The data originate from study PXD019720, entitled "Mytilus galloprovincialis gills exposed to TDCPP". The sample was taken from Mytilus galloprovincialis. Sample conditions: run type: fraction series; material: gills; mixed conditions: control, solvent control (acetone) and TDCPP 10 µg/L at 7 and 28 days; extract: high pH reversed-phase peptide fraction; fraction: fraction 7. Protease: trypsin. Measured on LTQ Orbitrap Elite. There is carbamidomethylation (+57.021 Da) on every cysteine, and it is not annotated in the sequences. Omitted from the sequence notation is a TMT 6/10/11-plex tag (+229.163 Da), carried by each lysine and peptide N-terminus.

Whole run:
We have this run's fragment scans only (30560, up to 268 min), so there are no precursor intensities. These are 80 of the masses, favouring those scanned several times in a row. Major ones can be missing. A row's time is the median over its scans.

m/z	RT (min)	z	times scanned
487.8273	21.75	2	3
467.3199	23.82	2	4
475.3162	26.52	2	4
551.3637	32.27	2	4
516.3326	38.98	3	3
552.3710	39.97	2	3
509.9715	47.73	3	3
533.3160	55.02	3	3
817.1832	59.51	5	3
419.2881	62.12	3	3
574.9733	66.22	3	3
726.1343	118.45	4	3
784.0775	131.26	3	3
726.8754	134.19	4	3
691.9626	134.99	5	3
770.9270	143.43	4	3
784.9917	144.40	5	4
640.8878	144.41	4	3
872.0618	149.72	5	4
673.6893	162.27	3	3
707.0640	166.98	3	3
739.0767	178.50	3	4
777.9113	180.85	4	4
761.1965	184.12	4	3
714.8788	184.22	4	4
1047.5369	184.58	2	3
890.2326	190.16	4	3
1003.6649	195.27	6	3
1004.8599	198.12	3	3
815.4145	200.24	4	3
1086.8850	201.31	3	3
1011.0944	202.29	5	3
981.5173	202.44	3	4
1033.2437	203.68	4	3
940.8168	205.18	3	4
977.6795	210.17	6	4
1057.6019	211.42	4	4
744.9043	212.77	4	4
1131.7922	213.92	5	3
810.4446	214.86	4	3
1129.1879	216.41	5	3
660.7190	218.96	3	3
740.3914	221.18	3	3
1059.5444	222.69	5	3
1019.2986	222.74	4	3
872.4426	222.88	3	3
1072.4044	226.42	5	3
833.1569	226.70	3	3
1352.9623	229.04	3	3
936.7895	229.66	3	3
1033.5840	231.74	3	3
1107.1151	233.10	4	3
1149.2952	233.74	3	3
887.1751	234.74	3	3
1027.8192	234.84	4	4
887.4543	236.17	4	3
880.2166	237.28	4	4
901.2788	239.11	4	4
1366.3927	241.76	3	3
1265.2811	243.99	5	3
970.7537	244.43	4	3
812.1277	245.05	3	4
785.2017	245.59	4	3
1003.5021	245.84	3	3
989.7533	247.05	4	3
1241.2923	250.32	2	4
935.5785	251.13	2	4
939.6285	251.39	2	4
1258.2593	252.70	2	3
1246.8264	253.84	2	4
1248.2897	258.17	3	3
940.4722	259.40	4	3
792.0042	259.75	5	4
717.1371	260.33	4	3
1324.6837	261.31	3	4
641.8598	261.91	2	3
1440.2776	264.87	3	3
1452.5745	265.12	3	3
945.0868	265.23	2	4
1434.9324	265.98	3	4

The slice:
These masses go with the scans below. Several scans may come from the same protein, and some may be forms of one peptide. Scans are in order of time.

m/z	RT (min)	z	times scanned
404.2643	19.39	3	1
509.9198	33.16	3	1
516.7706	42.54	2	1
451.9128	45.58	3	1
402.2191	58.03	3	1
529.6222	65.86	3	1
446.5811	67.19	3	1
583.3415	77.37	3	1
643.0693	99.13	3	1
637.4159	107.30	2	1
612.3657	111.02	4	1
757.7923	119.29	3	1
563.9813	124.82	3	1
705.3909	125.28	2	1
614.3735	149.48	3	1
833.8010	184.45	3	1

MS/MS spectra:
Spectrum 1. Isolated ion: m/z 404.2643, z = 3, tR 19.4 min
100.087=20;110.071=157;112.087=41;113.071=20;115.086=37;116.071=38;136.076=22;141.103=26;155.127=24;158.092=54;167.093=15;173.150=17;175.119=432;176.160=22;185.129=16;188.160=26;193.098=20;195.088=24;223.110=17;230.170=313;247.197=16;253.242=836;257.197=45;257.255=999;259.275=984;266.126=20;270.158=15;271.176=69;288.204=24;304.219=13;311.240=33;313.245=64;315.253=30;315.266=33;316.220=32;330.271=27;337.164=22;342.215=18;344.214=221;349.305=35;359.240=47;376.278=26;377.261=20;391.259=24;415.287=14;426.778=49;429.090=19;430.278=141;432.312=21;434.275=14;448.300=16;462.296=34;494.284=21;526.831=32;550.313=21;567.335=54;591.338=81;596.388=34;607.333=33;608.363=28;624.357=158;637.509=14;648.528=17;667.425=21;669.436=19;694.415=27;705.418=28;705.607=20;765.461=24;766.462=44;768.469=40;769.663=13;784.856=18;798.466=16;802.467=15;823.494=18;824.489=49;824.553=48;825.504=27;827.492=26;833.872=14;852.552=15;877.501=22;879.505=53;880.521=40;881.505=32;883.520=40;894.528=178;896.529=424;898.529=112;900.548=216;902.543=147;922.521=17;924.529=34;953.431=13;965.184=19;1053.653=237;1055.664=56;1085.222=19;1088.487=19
Marked peaks: y1 (175.119) | y2 (288.204) | y3 (359.240) | y4 (430.278) | y5 (567.335) | y6 (624.357) | b3++ (391.259) | b4 (852.552) | b4++ (426.778) | b5++ (462.296) | y1-NH3 (158.092) | y2-NH3 (271.176) | y3-NH3 (342.215) | y5-NH3 (550.313) | y6-NH3 (607.333) | a4 (824.553) | imm. H (110.071) | imm. R-NH3 (112.087) | intact tag (230.170)
Top hit: KGHAAIR, probability 99%
Protein: Large ribosomal subunit protein uL18 (MGAL_10B016514, A0A8B6GGN9)

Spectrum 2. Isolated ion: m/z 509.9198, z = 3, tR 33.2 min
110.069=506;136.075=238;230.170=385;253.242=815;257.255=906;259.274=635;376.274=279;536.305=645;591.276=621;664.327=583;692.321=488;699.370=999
Marked peaks: y1 (376.274) | y2 (536.305) | y3 (699.370) | b3 (591.276) | b4 (692.321) | a4 (664.327) | imm. H (110.069) | imm. Y (136.075) | intact tag (230.170)
Top hit: SCNTHYCK, probability 95%
Protein: Uncharacterized protein (MGAL_10B053150, A0A8B6BKC2)

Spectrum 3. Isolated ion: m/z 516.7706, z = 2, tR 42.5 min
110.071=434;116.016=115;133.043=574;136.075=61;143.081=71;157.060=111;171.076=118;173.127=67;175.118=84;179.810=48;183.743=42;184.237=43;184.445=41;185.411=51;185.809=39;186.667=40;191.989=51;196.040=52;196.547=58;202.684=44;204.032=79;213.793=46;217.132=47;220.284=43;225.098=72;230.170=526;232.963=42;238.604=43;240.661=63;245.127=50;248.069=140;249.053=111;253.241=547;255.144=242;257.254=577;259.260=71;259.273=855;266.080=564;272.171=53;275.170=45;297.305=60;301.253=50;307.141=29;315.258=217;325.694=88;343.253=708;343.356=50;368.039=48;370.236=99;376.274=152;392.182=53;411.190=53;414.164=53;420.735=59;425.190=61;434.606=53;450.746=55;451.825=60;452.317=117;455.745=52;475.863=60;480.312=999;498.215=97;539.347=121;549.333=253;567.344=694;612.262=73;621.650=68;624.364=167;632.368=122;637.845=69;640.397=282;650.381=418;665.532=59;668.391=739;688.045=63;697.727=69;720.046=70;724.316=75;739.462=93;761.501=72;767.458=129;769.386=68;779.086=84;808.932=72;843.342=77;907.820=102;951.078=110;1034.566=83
Marked peaks: y2 (266.080) | b1 (343.253) | b2 (480.312) | b3 (567.344) | b4 (668.391) | b5 (767.458) | y2-H2O (248.069) | b3-H2O (549.333) | b4-H2O (650.381) | b4-H2O++ (325.694) | a1 (315.258) | a2 (452.317) | a3 (539.347) | a4 (640.397) | a5 (739.462) | internal HS (225.098) | imm. H (110.071) | imm. C(cam) (133.043) | intact tag (230.170)
Top hit: IHSTVCS, probability 85% / anything else, probability 15%
Protein: glutamine--fructose-6-phosphate transaminase (isomerizing) (MGAL_10B021185, A0A8B6EZJ8)

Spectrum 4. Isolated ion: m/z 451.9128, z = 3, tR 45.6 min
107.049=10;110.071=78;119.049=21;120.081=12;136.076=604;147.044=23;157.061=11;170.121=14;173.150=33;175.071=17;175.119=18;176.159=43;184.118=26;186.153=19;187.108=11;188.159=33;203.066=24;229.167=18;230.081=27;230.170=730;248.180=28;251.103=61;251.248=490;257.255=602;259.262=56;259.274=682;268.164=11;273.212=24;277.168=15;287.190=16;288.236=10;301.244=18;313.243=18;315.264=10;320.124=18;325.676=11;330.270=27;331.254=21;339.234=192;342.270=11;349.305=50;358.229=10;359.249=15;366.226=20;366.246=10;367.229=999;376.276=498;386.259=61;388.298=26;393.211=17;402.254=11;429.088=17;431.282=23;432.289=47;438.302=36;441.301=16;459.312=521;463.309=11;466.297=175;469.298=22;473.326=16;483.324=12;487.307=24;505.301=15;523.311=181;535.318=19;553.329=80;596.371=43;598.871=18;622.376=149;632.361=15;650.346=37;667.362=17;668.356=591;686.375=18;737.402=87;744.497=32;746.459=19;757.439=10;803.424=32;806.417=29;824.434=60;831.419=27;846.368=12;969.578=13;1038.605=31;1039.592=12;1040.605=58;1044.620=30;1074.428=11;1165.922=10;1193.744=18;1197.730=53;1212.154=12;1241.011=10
Marked peaks: y1 (376.276) | y2 (523.311) | y3 (686.375) | b1 (367.229) | b1++ (184.118) | b2 (466.297) | b3 (553.329) | b3++ (277.168) | b4 (668.356) | b5 (831.419) | y1-NH3 (359.249) | y2-CH4SO (459.312) | y2-H2O (505.301) | y3-CH4SO (622.376) | y4-CH4SO (737.402) | y5-CH4SO (824.434) | b3-H2O (535.318) | b3-H2O++ (268.164) | b4-H2O (650.346) | b4-H2O++ (325.676) | a1 (339.234) | a2 (438.302) | a5 (803.424) | internal SD-CO (175.071) | internal VS (187.108) | internal SD (203.066) | imm. H (110.071) | imm. Y (136.076) | intact tag (230.170)
Top hit: HVSDYM[Oxidation]K, probability 99%
Protein: Large ribosomal subunit protein uL18 (MGAL_10B016514, A0A8B6GGN9)

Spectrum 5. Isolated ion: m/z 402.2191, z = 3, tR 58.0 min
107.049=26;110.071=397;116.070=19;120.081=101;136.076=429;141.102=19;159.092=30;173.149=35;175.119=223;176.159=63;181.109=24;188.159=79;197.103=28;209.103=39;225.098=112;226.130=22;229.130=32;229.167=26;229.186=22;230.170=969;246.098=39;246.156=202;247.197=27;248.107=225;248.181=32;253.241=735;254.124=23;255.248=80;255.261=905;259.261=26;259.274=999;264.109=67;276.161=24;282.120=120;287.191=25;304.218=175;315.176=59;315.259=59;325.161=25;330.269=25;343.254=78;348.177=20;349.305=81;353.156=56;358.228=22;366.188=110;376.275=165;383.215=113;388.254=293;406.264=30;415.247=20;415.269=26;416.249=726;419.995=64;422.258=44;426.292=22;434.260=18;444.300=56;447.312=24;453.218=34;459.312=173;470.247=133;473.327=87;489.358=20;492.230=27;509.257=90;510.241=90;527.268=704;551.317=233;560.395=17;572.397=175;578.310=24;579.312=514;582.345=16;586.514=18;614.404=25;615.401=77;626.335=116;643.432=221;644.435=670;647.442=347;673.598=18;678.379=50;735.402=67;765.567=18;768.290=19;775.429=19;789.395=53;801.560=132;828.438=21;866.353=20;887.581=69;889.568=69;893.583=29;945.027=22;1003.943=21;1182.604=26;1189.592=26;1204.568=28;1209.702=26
Marked peaks: y1 (175.119) | y2 (246.156) | y3 (383.215) | y4 (470.247) | y5 (527.268) | y6 (626.335) | y7 (789.395) | b1 (416.249) | b2 (579.312) | b3 (678.379) | b4 (735.402) | y2-NH3 (229.130) | y3-NH3 (366.188) | y4-NH3 (453.218) | y5-H2O (509.257) | y5-NH3 (510.241) | a1 (388.254) | a2 (551.317) | internal GSH-H2O (264.109) | internal GSH (282.120) | internal GSHA (353.156) | imm. H (110.071) | imm. Y (136.076) | imm. W (159.092) | intact tag (230.170)
Top hit: WYVGSHAR, probability 99%
Protein: Uncharacterized protein (MGAL_10B007158, A0A8B6FAQ7)

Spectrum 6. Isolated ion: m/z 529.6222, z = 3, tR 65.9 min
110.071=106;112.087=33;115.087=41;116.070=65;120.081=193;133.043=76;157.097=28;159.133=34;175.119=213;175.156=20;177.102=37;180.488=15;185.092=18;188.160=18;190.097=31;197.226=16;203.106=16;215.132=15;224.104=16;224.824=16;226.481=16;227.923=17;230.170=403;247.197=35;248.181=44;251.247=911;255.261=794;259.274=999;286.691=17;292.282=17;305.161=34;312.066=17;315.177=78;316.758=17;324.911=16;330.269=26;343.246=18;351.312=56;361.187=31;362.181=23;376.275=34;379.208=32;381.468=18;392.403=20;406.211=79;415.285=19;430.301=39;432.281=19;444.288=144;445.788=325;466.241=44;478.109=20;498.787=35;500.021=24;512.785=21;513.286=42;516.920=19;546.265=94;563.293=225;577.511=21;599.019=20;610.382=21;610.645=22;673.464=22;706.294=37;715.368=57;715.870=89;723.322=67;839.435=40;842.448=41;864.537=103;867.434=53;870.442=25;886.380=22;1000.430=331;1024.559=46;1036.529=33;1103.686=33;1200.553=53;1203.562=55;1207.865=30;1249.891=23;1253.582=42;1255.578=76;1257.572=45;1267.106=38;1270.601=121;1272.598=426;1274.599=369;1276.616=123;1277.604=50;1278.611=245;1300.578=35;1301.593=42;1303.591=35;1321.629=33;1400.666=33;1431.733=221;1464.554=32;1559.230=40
Marked peaks: y1 (175.119) | y3 (379.208) | y4 (466.241) | y5 (563.293) | y6 (723.322) | y7 (886.380) | y9 (1000.430) | b4 (864.537) | b5 (1024.559) | b5++ (512.785) | y2-NH3 (305.161) | y3-NH3 (362.181) | y5-NH3 (546.265) | y6-NH3 (706.294) | imm. R-NH3 (112.087) | imm. F (120.081) | imm. C(cam) (133.043) | intact tag (230.170)
Top hit: KGGYCPSGFR, probability 99%
Protein: Apextrin-like protein (apelP, G0YL87)

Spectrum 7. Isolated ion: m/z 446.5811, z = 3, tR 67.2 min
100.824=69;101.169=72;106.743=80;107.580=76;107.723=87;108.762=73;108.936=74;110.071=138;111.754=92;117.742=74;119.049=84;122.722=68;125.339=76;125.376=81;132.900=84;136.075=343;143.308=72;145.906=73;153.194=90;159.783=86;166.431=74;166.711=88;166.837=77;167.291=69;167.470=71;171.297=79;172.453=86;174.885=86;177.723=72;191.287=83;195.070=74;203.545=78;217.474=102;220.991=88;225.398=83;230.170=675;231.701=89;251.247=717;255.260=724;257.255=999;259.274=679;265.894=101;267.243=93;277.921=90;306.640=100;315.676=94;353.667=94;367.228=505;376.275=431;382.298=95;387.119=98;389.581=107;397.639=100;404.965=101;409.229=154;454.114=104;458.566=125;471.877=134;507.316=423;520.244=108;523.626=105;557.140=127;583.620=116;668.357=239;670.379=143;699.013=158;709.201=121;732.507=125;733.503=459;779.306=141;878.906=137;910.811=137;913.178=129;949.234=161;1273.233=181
Against scan 4, this peptide measures about 16.00 Da lighter. Shared peaks include that scan's b1, b4 and y1. Shifted by that mass: that scan's y2 to 507.316, y3 to 670.379.
Marked peaks: y1 (376.275) | y2 (507.316) | y3 (670.379) | b1 (367.228) | b4 (668.357) | imm. H (110.071) | imm. Y (136.075) | intact tag (230.170)
Top hit: HVSDYMK, probability 90%
Protein: Large ribosomal subunit protein uL18 (MGAL_10B016514, A0A8B6GGN9)

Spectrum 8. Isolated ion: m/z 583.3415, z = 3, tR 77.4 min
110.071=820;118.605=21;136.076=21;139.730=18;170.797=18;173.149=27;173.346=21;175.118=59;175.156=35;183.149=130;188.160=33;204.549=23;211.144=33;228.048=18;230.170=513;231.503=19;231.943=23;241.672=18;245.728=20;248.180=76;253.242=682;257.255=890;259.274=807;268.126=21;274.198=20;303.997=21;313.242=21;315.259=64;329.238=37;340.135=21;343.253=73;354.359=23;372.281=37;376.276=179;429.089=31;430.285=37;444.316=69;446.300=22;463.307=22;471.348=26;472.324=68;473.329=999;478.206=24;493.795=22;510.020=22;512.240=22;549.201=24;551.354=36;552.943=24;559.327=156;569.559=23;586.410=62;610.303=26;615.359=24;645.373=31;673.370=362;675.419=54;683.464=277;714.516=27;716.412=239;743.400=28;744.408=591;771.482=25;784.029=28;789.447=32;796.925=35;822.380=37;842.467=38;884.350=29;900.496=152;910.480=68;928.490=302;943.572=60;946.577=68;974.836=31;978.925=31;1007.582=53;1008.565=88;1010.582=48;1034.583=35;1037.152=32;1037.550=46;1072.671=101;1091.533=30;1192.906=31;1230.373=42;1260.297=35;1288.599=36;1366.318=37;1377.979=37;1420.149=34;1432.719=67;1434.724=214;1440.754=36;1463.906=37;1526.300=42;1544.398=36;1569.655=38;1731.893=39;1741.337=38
Marked peaks: y1 (376.276) | y2 (473.329) | y3 (586.410) | y4 (683.464) | b1 (343.253) | b2 (430.285) | b3 (559.327) | b4 (673.370) | b5 (744.408) | b7 (928.490) | b7-H2O (910.480) | a1 (315.259) | a4 (645.373) | a5 (716.412) | a7 (900.496) | imm. H (110.071) | intact tag (230.170)
Top hit: LSENAPSHPIPK, probability 99%
Protein: Myosin I (MGAL_10B069192, A0A8B6C3L8)

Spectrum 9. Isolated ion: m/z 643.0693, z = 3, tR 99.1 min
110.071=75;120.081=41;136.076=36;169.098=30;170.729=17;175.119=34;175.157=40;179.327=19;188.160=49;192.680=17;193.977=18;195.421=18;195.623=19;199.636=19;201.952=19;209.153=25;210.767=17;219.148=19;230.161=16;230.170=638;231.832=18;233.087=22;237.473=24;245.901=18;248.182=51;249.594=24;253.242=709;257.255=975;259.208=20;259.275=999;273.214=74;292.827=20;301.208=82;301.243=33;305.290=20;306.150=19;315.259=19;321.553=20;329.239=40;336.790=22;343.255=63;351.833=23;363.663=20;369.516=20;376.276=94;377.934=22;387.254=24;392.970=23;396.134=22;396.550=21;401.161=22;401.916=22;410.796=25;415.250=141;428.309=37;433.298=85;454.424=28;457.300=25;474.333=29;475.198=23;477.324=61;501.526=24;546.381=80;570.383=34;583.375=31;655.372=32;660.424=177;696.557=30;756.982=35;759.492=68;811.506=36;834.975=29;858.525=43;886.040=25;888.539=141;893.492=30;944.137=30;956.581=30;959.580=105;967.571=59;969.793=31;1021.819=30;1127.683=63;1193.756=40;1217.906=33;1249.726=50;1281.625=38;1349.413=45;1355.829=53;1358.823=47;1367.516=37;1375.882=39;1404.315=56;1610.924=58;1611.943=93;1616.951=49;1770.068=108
Marked peaks: y1 (376.276) | y2 (433.298) | y3 (546.381) | y4 (660.424) | y5 (759.492) | y6 (888.539) | y7 (959.580) | y10++ (756.982) | b1 (301.208) | b2 (415.250) | a1 (273.214) | a2 (387.254) | intact tag (230.170)
Top hit: ANPVKAEVNLGK, probability 99%
Protein: CD109 antigen (MGAL_10B009140, A0A8B6GYA0)

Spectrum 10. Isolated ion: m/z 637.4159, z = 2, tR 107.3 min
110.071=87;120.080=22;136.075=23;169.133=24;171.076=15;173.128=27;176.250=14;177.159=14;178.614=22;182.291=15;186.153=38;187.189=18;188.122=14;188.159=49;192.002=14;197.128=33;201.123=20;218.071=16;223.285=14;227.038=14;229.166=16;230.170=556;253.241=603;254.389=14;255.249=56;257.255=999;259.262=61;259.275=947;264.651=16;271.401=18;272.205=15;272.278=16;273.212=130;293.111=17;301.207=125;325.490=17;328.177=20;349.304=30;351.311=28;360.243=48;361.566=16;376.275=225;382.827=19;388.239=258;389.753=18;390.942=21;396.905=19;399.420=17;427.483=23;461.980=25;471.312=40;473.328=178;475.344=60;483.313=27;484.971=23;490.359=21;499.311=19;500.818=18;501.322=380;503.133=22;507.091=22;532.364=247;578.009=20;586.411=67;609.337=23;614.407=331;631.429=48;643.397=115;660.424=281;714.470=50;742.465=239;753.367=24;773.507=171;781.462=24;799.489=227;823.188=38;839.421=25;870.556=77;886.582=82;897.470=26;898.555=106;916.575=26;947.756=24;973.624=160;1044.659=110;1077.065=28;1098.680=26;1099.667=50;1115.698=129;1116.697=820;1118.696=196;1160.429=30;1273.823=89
Marked peaks: y1 (376.275) | y2 (475.344) | y3 (532.364) | y4 (660.424) | y5 (773.507) | y7 (973.624) | b1 (301.207) | b2 (388.239) | b3 (501.322) | b4 (614.407) | b5 (742.465) | b6 (799.489) | b7 (898.555) | y4-NH3 (643.397) | b3-H2O (483.313) | a1 (273.212) | a2 (360.243) | a3 (473.328) | a4 (586.411) | a5 (714.470) | a7 (870.556) | precursor (1273.823) | intact tag (230.170)
Top hit: ASLIQGVK, probability 99%
Protein: Uncharacterized protein (MGAL_10B007158, A0A8B6FAQ7)

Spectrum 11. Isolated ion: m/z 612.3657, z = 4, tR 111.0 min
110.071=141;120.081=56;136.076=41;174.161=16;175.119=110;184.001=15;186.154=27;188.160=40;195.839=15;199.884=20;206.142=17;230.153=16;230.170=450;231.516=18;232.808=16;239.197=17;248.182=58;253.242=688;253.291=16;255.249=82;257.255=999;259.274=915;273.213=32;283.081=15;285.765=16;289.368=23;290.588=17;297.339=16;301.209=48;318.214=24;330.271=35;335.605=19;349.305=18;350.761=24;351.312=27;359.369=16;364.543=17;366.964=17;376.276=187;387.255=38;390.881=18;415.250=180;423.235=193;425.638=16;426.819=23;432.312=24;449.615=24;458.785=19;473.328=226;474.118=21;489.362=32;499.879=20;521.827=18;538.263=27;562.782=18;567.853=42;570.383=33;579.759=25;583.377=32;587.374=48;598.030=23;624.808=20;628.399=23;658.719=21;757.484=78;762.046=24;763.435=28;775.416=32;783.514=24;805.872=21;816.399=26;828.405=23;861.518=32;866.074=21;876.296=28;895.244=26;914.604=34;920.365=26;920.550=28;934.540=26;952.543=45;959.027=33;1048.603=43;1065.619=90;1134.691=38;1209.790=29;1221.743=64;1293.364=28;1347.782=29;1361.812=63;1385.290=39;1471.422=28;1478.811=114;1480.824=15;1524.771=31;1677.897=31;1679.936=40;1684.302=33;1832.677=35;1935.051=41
Against scan 9, the neutral mass is about 519.25 Da heavier. Recurring here: that scan's b1 and b2. Shifted by that mass: scan 9's y2 to 952.543 (y6 here), y3 to 1065.619 (y7 here), y7 to 1478.811 (y11 here).
Marked peaks: y1 (175.119) | y3 (423.235) | y4 (538.263) | y6 (952.543) | y7 (1065.619) | y11 (1478.811) | b1 (301.209) | b2 (415.250) | y6-H2O (934.540) | y7-NH3 (1048.603) | a1 (273.213) | a2 (387.255) | imm. F (120.081) | intact tag (230.170)
Top hit: ANPVKAEVNLGKDFTR, probability 90%
Protein: CD109 antigen (MGAL_10B009140, A0A8B6GYA0)

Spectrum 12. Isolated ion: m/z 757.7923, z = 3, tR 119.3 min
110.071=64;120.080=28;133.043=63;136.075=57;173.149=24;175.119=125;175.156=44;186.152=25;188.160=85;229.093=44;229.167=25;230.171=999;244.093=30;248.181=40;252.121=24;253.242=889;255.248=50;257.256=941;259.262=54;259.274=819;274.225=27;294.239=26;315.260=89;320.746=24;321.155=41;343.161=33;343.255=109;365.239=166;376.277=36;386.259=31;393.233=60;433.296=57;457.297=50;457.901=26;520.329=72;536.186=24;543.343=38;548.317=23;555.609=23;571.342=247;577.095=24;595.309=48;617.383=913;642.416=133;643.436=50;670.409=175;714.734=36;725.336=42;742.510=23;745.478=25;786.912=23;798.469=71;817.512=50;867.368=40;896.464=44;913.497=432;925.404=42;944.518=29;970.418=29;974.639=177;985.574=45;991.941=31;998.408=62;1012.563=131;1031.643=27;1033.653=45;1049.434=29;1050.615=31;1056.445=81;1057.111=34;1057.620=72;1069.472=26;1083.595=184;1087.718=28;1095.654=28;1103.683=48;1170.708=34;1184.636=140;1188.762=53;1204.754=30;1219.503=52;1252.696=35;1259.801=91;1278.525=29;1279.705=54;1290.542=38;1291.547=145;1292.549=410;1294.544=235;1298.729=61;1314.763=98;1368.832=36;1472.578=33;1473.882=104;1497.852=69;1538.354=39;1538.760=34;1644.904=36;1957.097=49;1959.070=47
Marked peaks: y1 (376.277) | y2 (433.296) | y3 (520.329) | y4 (617.383) | y5 (974.639) | y6 (1087.718) | y7 (1188.762) | y8 (1259.801) | y10 (1473.882) | b1 (343.255) | b2 (457.297) | b3 (571.342) | b4 (670.409) | b5 (798.469) | b6 (913.497) | b7 (1012.563) | b8 (1083.595) | b9 (1184.636) | b6-NH3 (896.464) | b10-H2O (1279.705) | a1 (315.260) | a3 (543.343) | a4 (642.416) | internal VQD (343.161) | internal ATLK (643.436) | intact tag (230.171)
Top hit: LNNVQDVATLKPSGK, probability 99%
Protein: Myosin I (MGAL_10B069192, A0A8B6C3L8)

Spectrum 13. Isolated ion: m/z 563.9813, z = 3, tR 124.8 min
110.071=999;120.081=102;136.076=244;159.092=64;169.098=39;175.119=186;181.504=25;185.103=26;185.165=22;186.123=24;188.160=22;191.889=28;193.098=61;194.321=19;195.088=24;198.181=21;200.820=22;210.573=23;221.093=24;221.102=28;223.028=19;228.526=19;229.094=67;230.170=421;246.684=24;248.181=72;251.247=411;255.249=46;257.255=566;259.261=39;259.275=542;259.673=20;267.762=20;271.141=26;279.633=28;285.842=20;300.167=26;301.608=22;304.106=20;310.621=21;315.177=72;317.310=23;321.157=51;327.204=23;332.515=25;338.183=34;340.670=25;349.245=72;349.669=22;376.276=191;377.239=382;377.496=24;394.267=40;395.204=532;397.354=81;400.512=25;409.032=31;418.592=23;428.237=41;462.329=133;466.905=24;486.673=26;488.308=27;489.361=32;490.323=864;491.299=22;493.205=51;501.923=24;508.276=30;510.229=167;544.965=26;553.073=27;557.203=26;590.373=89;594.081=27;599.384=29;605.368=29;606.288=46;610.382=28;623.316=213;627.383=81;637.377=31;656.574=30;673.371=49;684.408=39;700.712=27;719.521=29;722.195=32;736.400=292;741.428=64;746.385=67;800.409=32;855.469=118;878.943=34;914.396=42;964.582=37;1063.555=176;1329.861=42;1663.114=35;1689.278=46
Marked peaks: y1 (175.119) | y2 (338.183) | y3 (395.204) | y4 (510.229) | y5 (623.316) | y6 (736.400) | y10 (1063.555) | b1 (377.239) | b2 (490.323) | b3 (627.383) | b4 (684.408) | b5 (741.428) | b6 (855.469) | b6++ (428.237) | y2-NH3 (321.157) | y4-NH3 (493.205) | y5-NH3 (606.288) | a1 (349.245) | a2 (462.329) | a3 (599.384) | internal GY-CO (193.098) | internal HG (195.088) | internal GY (221.093) | internal GGN (229.094) | internal GNV (271.141) | internal NVL (327.204) | imm. H (110.071) | imm. F (120.081) | imm. Y (136.076) | intact tag (230.170)
Top hit: FLHGGNVLIDGYR, probability 99%
Protein: Uncharacterized protein (MGAL_10B053150, A0A8B6BKC2)

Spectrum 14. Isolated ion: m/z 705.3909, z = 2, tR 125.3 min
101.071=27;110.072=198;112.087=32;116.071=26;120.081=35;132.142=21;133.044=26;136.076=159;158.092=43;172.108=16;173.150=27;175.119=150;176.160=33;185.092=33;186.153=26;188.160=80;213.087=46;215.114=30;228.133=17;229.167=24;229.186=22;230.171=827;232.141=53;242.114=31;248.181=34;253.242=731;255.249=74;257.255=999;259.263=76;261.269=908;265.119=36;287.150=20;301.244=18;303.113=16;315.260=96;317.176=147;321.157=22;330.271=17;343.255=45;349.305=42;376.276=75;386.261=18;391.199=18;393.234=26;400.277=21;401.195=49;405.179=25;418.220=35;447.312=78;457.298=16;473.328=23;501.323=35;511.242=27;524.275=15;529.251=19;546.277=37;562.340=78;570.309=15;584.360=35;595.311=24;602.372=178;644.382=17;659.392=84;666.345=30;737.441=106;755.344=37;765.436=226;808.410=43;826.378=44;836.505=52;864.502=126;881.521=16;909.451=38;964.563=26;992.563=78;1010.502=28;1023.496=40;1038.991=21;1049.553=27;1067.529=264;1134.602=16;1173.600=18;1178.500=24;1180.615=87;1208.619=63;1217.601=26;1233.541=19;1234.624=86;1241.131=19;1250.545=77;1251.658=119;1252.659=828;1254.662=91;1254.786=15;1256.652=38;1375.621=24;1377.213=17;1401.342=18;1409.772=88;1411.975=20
Marked peaks: y1 (175.119) | y2 (232.141) | y3 (418.220) | y4 (546.277) | y6 (808.410) | y7 (909.451) | y8 (1010.502) | y9 (1067.529) | b1 (343.255) | b2 (400.277) | b3 (501.323) | b4 (602.372) | b5 (765.436) | b6 (864.502) | b7 (992.563) | y1-NH3 (158.092) | y2-NH3 (215.114) | y3-NH3 (401.195) | y4-NH3 (529.251) | b4-H2O (584.360) | a1 (315.260) | a3 (473.328) | a5 (737.441) | a6 (836.505) | a7 (964.563) | precursor (1409.772) | imm. Q (101.071) | imm. R-NH3 (112.087) | imm. Y (136.076) | intact tag (230.171)
Top hit: IGTTYVQWGR, probability 99%
Protein: Uncharacterized protein (MGAL_10B070319, A0A8B6CFU8)

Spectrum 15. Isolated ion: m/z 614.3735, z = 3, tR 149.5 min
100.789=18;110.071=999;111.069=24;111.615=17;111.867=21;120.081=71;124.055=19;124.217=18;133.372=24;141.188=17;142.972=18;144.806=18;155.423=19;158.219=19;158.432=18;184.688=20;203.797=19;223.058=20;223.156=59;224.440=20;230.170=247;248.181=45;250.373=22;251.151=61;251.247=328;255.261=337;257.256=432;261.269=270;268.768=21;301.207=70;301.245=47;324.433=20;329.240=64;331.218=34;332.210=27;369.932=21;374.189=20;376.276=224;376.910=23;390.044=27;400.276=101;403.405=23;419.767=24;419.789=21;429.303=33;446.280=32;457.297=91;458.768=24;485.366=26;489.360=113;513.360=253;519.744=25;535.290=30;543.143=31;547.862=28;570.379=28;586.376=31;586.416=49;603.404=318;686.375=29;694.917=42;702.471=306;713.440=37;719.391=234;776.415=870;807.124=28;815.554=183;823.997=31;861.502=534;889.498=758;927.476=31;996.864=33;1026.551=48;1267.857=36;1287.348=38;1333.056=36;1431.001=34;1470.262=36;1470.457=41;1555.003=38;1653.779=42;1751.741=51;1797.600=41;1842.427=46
Marked peaks: y1 (376.276) | y2 (489.360) | y3 (603.404) | y4 (702.471) | y5 (815.554) | b1 (329.240) | b2 (457.297) | b4 (719.391) | b5 (776.415) | b6 (889.498) | b7 (1026.551) | y3-NH3 (586.376) | a1 (301.245) | a2 (429.303) | a6 (861.502) | internal IH-CO (223.156) | internal IH (251.151) | imm. H (110.071) | imm. F (120.081) | intact tag (230.170)
Top hit: VQFDGIHLVNIK, probability 99%
Protein: Uncharacterized protein (MGAL_10B053150, A0A8B6BKC2)

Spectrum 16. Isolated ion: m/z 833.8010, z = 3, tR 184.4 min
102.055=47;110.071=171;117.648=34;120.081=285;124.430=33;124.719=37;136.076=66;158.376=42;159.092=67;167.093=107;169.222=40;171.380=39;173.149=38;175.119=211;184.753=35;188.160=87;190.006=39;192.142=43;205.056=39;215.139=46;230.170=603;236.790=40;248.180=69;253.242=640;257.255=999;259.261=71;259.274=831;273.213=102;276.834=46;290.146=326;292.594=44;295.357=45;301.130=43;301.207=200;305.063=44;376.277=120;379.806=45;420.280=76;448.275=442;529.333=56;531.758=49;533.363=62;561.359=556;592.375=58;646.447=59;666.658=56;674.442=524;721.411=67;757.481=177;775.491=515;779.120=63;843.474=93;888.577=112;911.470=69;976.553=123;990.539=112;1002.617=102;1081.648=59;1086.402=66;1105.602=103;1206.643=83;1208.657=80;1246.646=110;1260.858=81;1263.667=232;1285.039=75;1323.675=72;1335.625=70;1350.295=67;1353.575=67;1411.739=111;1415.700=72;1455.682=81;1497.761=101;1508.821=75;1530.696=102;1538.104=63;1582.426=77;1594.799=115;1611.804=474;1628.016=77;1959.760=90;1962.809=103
Marked peaks: y1 (175.119) | y2 (290.146) | y6 (976.553) | y7 (1105.602) | y8 (1206.643) | y9 (1263.667) | y11 (1497.761) | y12 (1611.804) | b1 (301.207) | b2 (448.275) | b3 (561.359) | b4 (674.442) | b5 (775.491) | b6 (888.577) | b7 (1002.617) | y9-NH3 (1246.646) | y12-NH3 (1594.799) | b5-H2O (757.481) | a1 (273.213) | a2 (420.280) | a3 (533.363) | a4 (646.447) | internal IT (215.139) | imm. E (102.055) | imm. F (120.081) | intact tag (230.170)
Top hit: AFIITINSFGTELTKDDR, probability 99%
Protein: V-type proton ATPase subunit (MGAL_10B042945, A0A8B6G7D2)

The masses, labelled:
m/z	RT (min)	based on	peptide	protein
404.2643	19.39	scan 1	KGHAAIR	Large ribosomal subunit protein uL18 (A0A8B6GGN9)
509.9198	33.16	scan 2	SCNTHYCK	Uncharacterized protein (A0A8B6BKC2)
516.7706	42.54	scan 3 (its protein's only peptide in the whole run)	IHSTVCS	glutamine--fructose-6-phosphate transaminase (isomerizing) (A0A8B6EZJ8) (rests on one peptide)
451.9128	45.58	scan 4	HVSDYM[Oxidation]K	Large ribosomal subunit protein uL18 (A0A8B6GGN9)
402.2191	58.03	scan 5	WYVGSHAR	Uncharacterized protein (A0A8B6FAQ7)
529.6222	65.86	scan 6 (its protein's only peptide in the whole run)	KGGYCPSGFR	apelP (rests on one peptide)
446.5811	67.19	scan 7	HVSDYMK	Large ribosomal subunit protein uL18 (A0A8B6GGN9)
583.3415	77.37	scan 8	LSENAPSHPIPK	Myosin I (A0A8B6C3L8)
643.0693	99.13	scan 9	ANPVKAEVNLGK	CD109 antigen (A0A8B6GYA0)
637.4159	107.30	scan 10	ASLIQGVK	Uncharacterized protein (A0A8B6FAQ7)
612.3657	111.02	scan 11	ANPVKAEVNLGKDFTR	CD109 antigen (A0A8B6GYA0)
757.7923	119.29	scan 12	LNNVQDVATLKPSGK	Myosin I (A0A8B6C3L8)
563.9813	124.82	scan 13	FLHGGNVLIDGYR	Uncharacterized protein (A0A8B6BKC2)
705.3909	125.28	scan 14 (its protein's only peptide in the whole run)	IGTTYVQWGR	Uncharacterized protein (A0A8B6CFU8) (rests on one peptide)
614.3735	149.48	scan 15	VQFDGIHLVNIK	Uncharacterized protein (A0A8B6BKC2)
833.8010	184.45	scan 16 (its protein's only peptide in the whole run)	AFIITINSFGTELTKDDR	V-type proton ATPase subunit (A0A8B6G7D2) (rests on one peptide)

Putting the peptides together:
- Scans 1, 4 and 7: 2 peptides of Large ribosomal subunit protein uL18 (MGAL_10B016514, A0A8B6GGN9). These scans cover residues 201-207 and 240-246 of its 293 residues.
- Scans 2, 13 and 15: 3 peptides of Uncharacterized protein (MGAL_10B053150, A0A8B6BKC2). These scans cover residues 330-337, 1149-1161 and 2133-2144 of its 3130 residues.
- Scans 5 and 10: 2 peptides of Uncharacterized protein (MGAL_10B007158, A0A8B6FAQ7). These scans cover residues 123-130 and 414-421 of its 524 residues.
- Scans 8 and 12: 2 peptides of Myosin I (MGAL_10B069192, A0A8B6C3L8). These scans cover residues 911-925 and 1000-1011 of its 1119 residues.
- Scans 9 and 11: 2 peptides of CD109 antigen (MGAL_10B009140, A0A8B6GYA0). These scans cover residues 572-587 of its 1589 residues.